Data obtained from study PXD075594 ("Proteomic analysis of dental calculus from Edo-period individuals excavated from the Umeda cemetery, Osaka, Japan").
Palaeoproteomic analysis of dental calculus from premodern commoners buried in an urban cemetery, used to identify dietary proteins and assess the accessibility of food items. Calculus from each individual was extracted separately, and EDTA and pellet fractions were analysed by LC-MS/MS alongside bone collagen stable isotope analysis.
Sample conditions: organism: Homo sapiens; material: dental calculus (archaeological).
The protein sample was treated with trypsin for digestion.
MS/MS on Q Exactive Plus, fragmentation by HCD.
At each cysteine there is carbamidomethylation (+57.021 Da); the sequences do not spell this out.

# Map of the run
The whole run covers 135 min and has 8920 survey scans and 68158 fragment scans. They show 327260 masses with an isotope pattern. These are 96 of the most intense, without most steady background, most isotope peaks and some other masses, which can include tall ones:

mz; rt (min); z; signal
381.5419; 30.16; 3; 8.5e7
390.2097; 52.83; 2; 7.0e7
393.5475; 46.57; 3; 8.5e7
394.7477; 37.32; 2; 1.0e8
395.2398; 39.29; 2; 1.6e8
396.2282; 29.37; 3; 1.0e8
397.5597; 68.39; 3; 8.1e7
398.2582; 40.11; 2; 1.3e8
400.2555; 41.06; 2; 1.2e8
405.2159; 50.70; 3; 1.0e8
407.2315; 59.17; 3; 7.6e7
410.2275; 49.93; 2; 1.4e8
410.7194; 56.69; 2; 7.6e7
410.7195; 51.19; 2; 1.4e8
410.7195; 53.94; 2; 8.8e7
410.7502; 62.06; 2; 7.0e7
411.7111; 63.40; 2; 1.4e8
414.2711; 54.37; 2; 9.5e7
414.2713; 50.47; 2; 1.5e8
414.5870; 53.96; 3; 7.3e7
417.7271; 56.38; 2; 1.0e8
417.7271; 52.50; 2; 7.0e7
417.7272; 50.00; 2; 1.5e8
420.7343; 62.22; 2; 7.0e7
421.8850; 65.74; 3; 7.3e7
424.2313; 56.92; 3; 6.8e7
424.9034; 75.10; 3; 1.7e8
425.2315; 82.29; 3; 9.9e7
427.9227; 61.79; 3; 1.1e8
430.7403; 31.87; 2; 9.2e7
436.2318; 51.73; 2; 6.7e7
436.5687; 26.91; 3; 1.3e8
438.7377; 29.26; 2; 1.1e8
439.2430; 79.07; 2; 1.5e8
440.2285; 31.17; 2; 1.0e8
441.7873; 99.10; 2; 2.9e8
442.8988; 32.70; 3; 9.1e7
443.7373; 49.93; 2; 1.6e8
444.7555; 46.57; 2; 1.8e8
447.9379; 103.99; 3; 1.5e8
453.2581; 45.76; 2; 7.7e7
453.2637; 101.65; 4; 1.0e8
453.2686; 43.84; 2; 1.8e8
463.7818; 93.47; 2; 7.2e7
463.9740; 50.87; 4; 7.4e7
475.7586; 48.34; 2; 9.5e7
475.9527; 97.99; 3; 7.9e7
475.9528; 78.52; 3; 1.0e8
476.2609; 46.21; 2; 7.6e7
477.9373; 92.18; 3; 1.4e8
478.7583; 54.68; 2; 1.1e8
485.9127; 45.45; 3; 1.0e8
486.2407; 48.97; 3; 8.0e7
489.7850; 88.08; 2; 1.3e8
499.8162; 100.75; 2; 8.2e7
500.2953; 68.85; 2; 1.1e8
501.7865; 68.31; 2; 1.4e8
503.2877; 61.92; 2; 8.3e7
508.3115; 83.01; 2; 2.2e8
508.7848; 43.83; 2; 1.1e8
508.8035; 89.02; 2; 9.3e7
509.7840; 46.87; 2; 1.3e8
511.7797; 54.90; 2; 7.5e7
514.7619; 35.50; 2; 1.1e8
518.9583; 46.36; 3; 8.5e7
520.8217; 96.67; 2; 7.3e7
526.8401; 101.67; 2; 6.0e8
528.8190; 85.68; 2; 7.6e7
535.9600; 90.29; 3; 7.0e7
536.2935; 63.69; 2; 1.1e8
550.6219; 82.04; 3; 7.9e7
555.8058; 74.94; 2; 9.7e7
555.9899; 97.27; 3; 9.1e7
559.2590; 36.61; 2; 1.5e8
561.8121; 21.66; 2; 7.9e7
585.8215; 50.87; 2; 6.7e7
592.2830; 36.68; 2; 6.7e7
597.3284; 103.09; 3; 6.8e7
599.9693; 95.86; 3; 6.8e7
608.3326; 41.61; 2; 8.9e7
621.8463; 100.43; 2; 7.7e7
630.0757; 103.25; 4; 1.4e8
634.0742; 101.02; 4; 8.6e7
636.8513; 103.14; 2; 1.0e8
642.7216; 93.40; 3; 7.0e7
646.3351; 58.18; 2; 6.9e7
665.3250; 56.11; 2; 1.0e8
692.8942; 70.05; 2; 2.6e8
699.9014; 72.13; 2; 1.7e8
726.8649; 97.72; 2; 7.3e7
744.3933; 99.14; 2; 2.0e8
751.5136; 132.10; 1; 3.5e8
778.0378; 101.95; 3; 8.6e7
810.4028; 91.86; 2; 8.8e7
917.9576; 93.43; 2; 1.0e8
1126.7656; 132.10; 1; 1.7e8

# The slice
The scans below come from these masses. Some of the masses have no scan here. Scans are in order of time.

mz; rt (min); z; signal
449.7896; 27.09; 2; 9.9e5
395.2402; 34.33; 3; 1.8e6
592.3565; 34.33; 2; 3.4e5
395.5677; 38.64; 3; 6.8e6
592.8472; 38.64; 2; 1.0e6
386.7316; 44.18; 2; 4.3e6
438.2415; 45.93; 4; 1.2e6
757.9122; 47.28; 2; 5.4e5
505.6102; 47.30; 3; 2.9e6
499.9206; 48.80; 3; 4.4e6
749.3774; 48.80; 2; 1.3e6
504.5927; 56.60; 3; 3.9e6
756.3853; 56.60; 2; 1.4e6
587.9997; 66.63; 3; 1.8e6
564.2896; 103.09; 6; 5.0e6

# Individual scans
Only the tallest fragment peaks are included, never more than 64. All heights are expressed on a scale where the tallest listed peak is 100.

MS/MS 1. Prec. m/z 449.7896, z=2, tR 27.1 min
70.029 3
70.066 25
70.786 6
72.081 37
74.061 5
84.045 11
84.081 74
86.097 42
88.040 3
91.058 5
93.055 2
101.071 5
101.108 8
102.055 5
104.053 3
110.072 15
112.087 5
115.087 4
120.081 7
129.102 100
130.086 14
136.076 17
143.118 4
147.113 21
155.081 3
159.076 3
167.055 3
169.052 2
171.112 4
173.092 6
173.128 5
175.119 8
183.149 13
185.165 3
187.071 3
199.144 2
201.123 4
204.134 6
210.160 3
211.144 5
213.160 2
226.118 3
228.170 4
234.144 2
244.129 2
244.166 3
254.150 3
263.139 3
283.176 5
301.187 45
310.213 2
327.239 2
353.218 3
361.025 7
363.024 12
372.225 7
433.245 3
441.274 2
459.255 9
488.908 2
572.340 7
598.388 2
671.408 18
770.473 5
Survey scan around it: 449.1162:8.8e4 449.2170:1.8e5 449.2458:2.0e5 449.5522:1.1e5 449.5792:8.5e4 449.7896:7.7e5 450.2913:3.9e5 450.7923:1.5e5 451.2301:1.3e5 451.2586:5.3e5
Peptide: KVEKLPGK - 0.70; another sequence or form - 0.30
Peak labels: 70.066 = imm P | 72.081 = imm V | 84.045 = imm E-H2O | 84.081 = imm K-NH3 | 86.097 = imm L/I | 101.108 = a1 | 102.055 = imm E | 129.102 = y1-H2O | 130.086 = y1-NH3 | 147.113 = y1 | 204.134 = y2 | 210.160 = b2-H2O | 211.144 = b2-NH3 | 228.170 = b2 | 283.176 = y3-H2O | 301.187 = y3 | 441.274 = p-NH3++ | 598.388 = b5 | 671.408 = y6 | 770.473 = y7

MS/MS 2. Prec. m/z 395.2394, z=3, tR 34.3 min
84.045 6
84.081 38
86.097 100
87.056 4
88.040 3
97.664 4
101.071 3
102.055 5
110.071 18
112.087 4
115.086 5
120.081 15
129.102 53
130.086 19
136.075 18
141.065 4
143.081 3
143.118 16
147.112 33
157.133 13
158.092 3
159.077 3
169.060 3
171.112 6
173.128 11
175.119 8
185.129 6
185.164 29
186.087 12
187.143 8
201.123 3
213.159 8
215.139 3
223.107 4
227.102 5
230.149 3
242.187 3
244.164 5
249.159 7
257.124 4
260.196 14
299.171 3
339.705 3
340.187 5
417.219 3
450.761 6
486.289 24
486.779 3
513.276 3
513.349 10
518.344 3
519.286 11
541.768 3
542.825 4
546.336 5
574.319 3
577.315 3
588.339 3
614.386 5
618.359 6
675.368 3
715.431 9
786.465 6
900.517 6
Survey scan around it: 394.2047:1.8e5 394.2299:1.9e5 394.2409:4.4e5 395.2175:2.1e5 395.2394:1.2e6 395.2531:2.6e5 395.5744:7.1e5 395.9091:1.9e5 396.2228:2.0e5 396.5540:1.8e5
Peptide: VLANATKPEIK - 0.99
Peak labels: 84.045 = imm E-H2O | 84.081 = imm K-NH3 | 86.097 = imm L/I | 87.056 = imm N | 102.055 = imm E | 129.102 = y1-H2O | 130.086 = y1-NH3 | 147.112 = y1 | 157.133 = LA-CO internal | 158.092 = AN-CO internal | 185.129 = LA internal | 185.164 = a2 | 186.087 = AN internal | 213.159 = b2 | 227.102 = PE internal | 230.149 = TK internal | 242.187 = y2-H2O | 257.124 = ANA internal | 260.196 = y2 | 299.171 = LAN internal | 340.187 = PEI internal | 450.761 = y8++ | 486.289 = y4 | 542.825 = y10++ | 614.386 = y5 | 715.431 = y6 | 786.465 = y7 | 900.517 = y8

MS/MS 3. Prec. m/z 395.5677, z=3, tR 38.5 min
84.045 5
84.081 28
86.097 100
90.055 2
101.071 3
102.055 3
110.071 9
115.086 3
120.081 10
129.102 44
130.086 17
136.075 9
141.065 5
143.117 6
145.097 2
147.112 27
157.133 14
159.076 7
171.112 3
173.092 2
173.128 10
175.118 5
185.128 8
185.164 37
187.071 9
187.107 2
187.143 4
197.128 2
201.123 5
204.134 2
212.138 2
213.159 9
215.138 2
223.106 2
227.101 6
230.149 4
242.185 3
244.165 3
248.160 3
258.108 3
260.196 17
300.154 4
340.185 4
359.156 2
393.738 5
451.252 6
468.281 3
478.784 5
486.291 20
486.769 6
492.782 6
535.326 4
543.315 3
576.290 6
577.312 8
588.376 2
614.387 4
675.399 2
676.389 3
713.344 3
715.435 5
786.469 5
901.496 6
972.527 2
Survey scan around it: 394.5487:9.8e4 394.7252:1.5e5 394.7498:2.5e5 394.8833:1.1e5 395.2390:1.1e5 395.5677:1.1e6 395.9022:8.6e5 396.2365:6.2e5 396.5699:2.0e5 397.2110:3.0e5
Relative to scan 2, this peptide measures about 0.98 Da heavier. Recurring here: scan 2's b2, y1, y2, y4, y5, y6 and y7. Shifted by that mass, divided by the ion's charge: scan 2's y8 to 901.496, y8++ to 451.252, y10++ to 543.315.
Peptide: VLAN(deam)ATKPEIK - 0.99
Peak labels: 84.045 = imm E-H2O | 84.081 = imm K-NH3 | 86.097 = imm L/I | 102.055 = imm E | 129.102 = y1-H2O | 130.086 = y1-NH3 | 145.097 = AT-CO internal | 147.112 = y1 | 157.133 = LA-CO internal | 159.076 = AN(deam)-CO internal | 173.092 = AT internal | 185.128 = LA internal | 185.164 = a2 | 187.071 = AN(deam) internal | 212.138 = TK-H2O internal | 213.159 = b2 | 227.101 = PE internal | 230.149 = TK internal | 242.185 = y2-H2O | 258.108 = AN(deam)A internal | 260.196 = y2 | 300.154 = LAN(deam) internal | 340.185 = PEI internal | 359.156 = AN(deam)AT internal | 393.738 = y7++ | 451.252 = y8++ | 468.281 = y4-H2O | 486.291 = y4 | 486.769 = y9++ | 543.315 = y10++ | 614.387 = y5 | 715.435 = y6 | 786.469 = y7 | 901.496 = y8 | 972.527 = y9

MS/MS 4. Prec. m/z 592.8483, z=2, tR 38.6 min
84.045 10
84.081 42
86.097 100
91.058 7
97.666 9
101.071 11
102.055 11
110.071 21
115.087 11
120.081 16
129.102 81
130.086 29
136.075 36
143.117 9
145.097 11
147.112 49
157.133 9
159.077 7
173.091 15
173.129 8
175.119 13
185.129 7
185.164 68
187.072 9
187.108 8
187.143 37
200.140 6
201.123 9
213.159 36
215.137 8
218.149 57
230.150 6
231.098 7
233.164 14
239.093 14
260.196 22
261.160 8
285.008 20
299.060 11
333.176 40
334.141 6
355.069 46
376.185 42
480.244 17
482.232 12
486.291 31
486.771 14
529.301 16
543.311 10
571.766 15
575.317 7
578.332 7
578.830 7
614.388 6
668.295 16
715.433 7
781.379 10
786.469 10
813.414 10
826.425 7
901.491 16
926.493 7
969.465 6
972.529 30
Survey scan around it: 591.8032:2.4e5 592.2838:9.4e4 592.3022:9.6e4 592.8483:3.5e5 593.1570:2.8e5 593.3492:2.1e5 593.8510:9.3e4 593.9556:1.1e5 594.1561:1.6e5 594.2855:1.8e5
Same neutral mass as scan 3, at another charge and at about the same time. Recurring here: scan 3's y4, y5, y6, y7, y8, y9, y9++ and y10++.
Peptide: VLAN(deam)ATKPEIK - 0.99
Peak labels: 84.045 = imm E-H2O | 84.081 = imm K-NH3 | 86.097 = imm L/I | 102.055 = imm E | 129.102 = y1-H2O | 130.086 = y1-NH3 | 147.112 = y1 | 185.164 = a2 | 213.159 = b2 | 260.196 = y2 | 486.291 = y4 | 486.771 = y9++ | 543.311 = y10++ | 614.388 = y5 | 715.433 = y6 | 786.469 = y7 | 901.491 = y8 | 972.529 = y9

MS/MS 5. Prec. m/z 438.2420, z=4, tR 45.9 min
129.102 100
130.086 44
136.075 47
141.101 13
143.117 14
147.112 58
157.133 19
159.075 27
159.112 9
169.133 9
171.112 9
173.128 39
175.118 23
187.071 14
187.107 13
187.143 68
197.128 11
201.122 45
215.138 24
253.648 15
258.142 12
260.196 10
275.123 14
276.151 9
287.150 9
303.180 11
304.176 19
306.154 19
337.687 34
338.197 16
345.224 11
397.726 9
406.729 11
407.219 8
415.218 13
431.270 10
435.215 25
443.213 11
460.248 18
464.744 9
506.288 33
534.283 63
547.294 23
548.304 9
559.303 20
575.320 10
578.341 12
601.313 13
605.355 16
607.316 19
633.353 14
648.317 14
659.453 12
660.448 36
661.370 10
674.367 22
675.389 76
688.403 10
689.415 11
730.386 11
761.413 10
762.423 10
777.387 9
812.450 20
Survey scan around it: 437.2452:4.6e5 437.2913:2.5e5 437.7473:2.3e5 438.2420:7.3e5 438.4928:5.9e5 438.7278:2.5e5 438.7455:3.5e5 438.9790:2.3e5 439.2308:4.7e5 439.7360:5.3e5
Peptide: FRMVVPAHHPFAGRK - 0.99
Peak labels: 129.102 = y1-H2O | 130.086 = y1-NH3 | 147.112 = y1 | 287.150 = b2-NH3 | 304.176 = b2 | 306.154 = PAH internal | 338.197 = y6++ | 406.729 = y7++ | 407.219 = a3 | 431.270 = y4 | 435.215 = b3 | 443.213 = PAHH internal | 506.288 = a4 | 534.283 = b4 | 559.303 = y10++ | 578.341 = y5 | 605.355 = a5 | 633.353 = b5 | 675.389 = y6 | 812.450 = y7

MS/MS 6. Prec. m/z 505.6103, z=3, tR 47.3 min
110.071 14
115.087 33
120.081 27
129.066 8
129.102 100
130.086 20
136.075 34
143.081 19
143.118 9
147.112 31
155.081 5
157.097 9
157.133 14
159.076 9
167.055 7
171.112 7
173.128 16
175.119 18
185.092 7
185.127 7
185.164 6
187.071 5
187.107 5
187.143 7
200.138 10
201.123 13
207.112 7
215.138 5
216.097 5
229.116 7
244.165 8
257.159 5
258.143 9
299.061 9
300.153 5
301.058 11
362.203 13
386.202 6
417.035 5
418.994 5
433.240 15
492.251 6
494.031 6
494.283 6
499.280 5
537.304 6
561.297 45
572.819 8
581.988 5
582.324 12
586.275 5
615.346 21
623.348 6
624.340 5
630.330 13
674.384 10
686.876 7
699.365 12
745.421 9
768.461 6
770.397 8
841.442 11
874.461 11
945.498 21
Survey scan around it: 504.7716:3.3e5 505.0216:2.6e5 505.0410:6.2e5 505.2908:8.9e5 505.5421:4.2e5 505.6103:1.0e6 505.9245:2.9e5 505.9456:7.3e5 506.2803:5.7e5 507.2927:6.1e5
Peptide: AAIDAKAEALGAASQK - 0.99
Peak labels: 115.087 = a2 | 129.102 = y1-H2O | 130.086 = y1-NH3 | 143.081 = b2 | 147.112 = y1 | 257.159 = y2-H2O | 258.143 = y2-NH3 | 300.153 = AID internal | 362.203 = y3 | 386.202 = DAKA internal | 433.240 = y4 | 537.304 = y11++ | 561.297 = y6 | 572.819 = y12++ | 623.348 = b7-H2O | 624.340 = b7-NH3 | 630.330 = y13++ | 674.384 = y7 | 686.876 = y14++ | 745.421 = y8 | 770.397 = b8 | 841.442 = b9 | 874.461 = y9 | 945.498 = y10

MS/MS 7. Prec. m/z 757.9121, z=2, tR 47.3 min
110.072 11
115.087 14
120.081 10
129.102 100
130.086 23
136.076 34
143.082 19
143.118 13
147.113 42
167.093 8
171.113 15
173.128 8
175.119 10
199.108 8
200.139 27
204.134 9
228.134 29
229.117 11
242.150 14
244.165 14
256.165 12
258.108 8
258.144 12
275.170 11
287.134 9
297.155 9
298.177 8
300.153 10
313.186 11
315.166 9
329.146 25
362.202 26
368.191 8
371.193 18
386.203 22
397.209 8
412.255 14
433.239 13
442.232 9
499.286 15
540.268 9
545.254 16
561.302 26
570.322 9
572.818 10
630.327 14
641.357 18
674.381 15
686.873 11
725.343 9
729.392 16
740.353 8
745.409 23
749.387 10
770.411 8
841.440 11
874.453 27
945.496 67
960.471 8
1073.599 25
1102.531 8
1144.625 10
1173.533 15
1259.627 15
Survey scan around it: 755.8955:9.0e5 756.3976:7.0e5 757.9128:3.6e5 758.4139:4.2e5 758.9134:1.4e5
The same neutral mass as scan 6, in a different charge state and at about the same time. Recurring here: scan 6's y6, y7, y8, y9, y10, y12++, y13++ and y14++.
Peptide: AAIDAKAEALGAASQK - 0.99
Peak labels: 115.087 = a2 | 129.102 = y1-H2O | 130.086 = y1-NH3 | 143.082 = b2 | 143.118 = LG-CO internal | 147.113 = y1 | 171.113 = LG internal | 200.139 = AK internal | 229.117 = ID internal | 242.150 = ALG internal | 256.165 = b3 | 258.144 = y2-NH3 | 275.170 = y2 | 287.134 = ASQ internal | 300.153 = AID internal | 313.186 = ALGA internal | 315.166 = DAK internal | 362.202 = y3 | 371.193 = b4 | 386.203 = DAKA internal | 433.239 = y4 | 442.232 = b5 | 561.302 = y6 | 570.322 = b6 | 572.818 = y12++ | 630.327 = y13++ | 641.357 = b7 | 674.381 = y7 | 686.873 = y14++ | 745.409 = y8 | 749.387 = p-NH3++ | 770.411 = b8 | 841.440 = b9 | 874.453 = y9 | 945.496 = y10 | 1073.599 = y11 | 1144.625 = y12

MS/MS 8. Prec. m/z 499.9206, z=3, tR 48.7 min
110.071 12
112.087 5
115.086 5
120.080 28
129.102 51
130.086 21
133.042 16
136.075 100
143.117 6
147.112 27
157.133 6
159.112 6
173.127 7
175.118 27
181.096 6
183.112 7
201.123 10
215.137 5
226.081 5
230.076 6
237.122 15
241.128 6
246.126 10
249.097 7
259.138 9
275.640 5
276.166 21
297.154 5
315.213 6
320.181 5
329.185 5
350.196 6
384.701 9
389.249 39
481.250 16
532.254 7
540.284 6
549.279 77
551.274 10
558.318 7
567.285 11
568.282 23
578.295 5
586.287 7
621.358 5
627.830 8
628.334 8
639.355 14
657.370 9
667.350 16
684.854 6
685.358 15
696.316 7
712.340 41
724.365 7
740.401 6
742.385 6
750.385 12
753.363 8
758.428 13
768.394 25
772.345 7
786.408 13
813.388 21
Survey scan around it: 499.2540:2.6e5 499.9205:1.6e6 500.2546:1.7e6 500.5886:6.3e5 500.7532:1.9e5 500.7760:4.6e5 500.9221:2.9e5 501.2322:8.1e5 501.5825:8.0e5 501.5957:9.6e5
Peptide: ENVRSVTYCITR - 0.99
Peak labels: 112.087 = imm R-NH3 | 133.042 = imm C(cam) | 136.075 = imm Y | 173.127 = VT-CO internal | 175.118 = y1 | 183.112 = VT-H2O internal | 201.123 = VT internal | 215.137 = IT internal | 226.081 = b2-H2O | 241.128 = b4-H2O++ | 259.138 = y2-NH3 | 276.166 = y2 | 384.701 = b7-H2O++ | 389.249 = y3 | 481.250 = b4-H2O | 532.254 = y4-NH3 | 549.279 = y4 | 568.282 = b5-H2O | 578.295 = y9++ | 586.287 = b5 | 627.830 = y10++ | 628.334 = y10++ isotope | 667.350 = b6-H2O | 684.854 = y11++ | 685.358 = b6 | 712.340 = y5 | 768.394 = b7-H2O | 786.408 = b7 | 813.388 = y6

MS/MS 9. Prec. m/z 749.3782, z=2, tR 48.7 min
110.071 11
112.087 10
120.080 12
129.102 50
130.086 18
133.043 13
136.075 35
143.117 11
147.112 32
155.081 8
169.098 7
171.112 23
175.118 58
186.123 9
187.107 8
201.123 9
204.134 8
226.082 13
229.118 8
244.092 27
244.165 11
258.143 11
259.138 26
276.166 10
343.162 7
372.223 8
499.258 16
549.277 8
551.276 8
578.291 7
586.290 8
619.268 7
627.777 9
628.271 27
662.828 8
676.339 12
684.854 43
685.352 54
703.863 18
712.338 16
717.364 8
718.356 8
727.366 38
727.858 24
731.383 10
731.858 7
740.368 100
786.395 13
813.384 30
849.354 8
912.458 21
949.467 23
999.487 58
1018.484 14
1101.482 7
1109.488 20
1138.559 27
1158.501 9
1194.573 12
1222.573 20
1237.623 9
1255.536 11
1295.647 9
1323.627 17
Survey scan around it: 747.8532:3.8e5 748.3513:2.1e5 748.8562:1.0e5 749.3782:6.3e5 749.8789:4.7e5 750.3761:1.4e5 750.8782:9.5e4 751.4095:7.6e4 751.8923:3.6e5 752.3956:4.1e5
Same neutral mass as scan 8, at another charge and at about the same time. The peaks in common include that scan's b7, y1, y2, y4, y5, y6, y9++ and y11++.
Peptide: ENVRSVTYCITR - 0.99
Peak labels: 112.087 = imm R-NH3 | 133.043 = imm C(cam) | 136.075 = imm Y | 169.098 = SV-H2O internal | 175.118 = y1 | 187.107 = SV internal | 201.123 = VT internal | 226.082 = b2-H2O | 244.092 = b2 | 259.138 = y2-NH3 | 276.166 = y2 | 343.162 = b3 | 372.223 = y3-NH3 | 499.258 = b4 | 549.277 = y4 | 578.291 = y9++ | 586.290 = b5 | 676.339 = y11-NH3++ | 684.854 = y11++ | 685.352 = b6 | 712.338 = y5 | 740.368 = p-H2O++ | 786.395 = b7 | 813.384 = y6 | 912.458 = y7 | 949.467 = b8 | 999.487 = y8 | 1109.488 = b9 | 1138.559 = y9-NH3 | 1222.573 = b10 | 1237.623 = y10-NH3 | 1323.627 = b11

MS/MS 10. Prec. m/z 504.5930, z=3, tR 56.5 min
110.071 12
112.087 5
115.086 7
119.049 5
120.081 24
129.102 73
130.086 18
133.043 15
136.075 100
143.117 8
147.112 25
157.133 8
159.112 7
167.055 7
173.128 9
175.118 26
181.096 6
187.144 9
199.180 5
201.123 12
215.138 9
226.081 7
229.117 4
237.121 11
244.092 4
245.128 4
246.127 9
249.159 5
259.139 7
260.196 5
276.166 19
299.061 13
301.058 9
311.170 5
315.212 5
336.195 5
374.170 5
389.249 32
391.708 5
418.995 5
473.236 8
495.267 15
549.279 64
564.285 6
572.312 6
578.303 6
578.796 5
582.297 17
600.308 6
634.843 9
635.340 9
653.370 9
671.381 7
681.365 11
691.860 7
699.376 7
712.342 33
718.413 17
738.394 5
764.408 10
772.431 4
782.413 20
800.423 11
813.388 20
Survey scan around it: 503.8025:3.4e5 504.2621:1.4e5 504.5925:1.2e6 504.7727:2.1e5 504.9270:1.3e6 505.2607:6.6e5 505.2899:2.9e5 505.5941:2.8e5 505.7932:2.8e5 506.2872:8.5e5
Compared with scan 9, this peptide measures about 14.02 Da heavier. The peaks in common include scan 9's b2, y1, y2, y4, y5 and y6. Moved by the same mass, divided by the ion's charge: scan 9's b5 to 600.308, b6 to 699.376, b7 to 800.423, y11++ to 691.860.
Peptide: ENVR(me)SVTYCITR - 0.80; another sequence or form - 0.20
Peak labels: 112.087 = imm R-NH3 | 133.043 = imm C(cam) | 136.075 = imm Y | 173.128 = VT-CO internal | 175.118 = y1 | 187.144 = IT-CO internal | 201.123 = VT internal | 215.138 = IT internal | 226.081 = b2-H2O | 244.092 = b2 | 259.139 = y2-NH3 | 276.166 = y2 | 389.249 = y3 | 391.708 = b7-H2O++ | 473.236 = b8-H2O++ | 495.267 = b4-H2O | 549.279 = y4 | 572.312 = a5 | 582.297 = b5-H2O | 600.308 = b5 | 634.843 = y10++ | 635.340 = y10++ isotope | 671.381 = a6 | 681.365 = b6-H2O | 691.860 = y11++ | 699.376 = b6 | 712.342 = y5 | 772.431 = a7 | 782.413 = b7-H2O | 800.423 = b7 | 813.388 = y6

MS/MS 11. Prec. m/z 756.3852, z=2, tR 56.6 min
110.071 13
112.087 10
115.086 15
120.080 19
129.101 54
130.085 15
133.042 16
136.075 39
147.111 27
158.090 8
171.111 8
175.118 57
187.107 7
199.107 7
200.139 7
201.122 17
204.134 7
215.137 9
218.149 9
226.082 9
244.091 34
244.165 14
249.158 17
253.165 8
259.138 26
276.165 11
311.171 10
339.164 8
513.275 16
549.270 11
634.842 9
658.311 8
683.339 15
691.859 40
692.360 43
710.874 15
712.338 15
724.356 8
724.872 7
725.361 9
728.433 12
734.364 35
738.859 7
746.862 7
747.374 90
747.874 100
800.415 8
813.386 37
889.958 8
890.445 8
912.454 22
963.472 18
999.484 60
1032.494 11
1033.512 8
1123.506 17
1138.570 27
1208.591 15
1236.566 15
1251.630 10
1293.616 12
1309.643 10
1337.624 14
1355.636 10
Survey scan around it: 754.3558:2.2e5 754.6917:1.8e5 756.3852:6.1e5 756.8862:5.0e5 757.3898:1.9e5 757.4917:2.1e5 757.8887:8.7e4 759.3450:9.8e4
Compared with scan 9, this peptide measures about 14.01 Da heavier. Shared peaks include that scan's b2, y1, y2, y4, y5, y6, y7 and y8. Shifted by that mass, divided by the ion's charge: scan 9's b4 to 513.275, b7 to 800.415, b8 to 963.472, b9 to 1123.506, y11++ to 691.859.
Peptide: ENVR(me)SVTYCITR - 0.60; another sequence or form - 0.40
Peak labels: 112.087 = imm R-NH3 | 133.042 = imm C(cam) | 136.075 = imm Y | 158.090 = y1-NH3 | 175.118 = y1 | 187.107 = SV internal | 201.122 = VT internal | 215.137 = IT internal | 226.082 = b2-H2O | 244.091 = b2 | 259.138 = y2-NH3 | 276.165 = y2 | 513.275 = b4 | 549.270 = y4 | 634.842 = y10++ | 683.339 = y11-NH3++ | 691.859 = y11++ | 692.360 = y11++ isotope | 712.338 = y5 | 747.374 = p-H2O++ | 747.874 = p-NH3++ | 800.415 = b7 | 813.386 = y6 | 912.454 = y7 | 963.472 = b8 | 999.484 = y8 | 1123.506 = b9 | 1251.630 = y10-NH3

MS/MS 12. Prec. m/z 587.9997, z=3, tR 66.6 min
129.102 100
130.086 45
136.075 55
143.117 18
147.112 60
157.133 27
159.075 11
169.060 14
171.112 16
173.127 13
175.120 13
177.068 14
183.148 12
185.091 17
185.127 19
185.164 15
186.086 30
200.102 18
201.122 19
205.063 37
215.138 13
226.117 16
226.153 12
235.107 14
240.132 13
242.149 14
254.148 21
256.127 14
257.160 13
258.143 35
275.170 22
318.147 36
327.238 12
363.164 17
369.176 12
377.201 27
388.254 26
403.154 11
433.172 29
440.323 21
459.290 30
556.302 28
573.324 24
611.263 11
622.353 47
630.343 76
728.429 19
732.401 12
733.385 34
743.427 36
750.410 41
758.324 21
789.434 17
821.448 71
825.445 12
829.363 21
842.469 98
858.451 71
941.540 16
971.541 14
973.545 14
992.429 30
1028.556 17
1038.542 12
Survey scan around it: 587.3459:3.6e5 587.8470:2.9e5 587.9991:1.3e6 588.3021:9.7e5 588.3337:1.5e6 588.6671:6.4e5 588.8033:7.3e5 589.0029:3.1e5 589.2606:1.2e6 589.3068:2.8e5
Peptide: KVVISGSGNVAQYALQK - 0.99
Peak labels: 129.102 = y1-H2O | 130.086 = y1-NH3 | 136.075 = imm Y | 147.112 = y1 | 257.160 = y2-H2O | 258.143 = y2-NH3 | 275.170 = y2 | 327.238 = b3 | 363.164 = AQY internal | 388.254 = y3 | 440.323 = b4 | 459.290 = y4 | 622.353 = y5 | 728.429 = b8 | 733.385 = y6-NH3 | 750.410 = y6 | 821.448 = y7 | 825.445 = b9-NH3 | 842.469 = b9 | 941.540 = b10

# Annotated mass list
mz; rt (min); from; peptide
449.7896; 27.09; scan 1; KVEKLPGK (uncertain)
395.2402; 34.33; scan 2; VLANATKPEIK
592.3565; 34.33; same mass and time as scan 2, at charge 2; VLANATKPEIK
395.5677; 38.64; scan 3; VLAN(deam)ATKPEIK
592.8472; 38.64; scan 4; VLAN(deam)ATKPEIK
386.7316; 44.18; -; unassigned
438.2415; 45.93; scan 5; FRMVVPAHHPFAGRK
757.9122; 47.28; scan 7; AAIDAKAEALGAASQK
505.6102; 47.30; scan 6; AAIDAKAEALGAASQK
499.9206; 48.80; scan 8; ENVRSVTYCITR
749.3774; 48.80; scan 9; ENVRSVTYCITR
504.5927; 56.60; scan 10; ENVR(me)SVTYCITR (uncertain)
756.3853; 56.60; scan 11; ENVR(me)SVTYCITR (uncertain)
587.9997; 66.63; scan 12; KVVISGSGNVAQYALQK
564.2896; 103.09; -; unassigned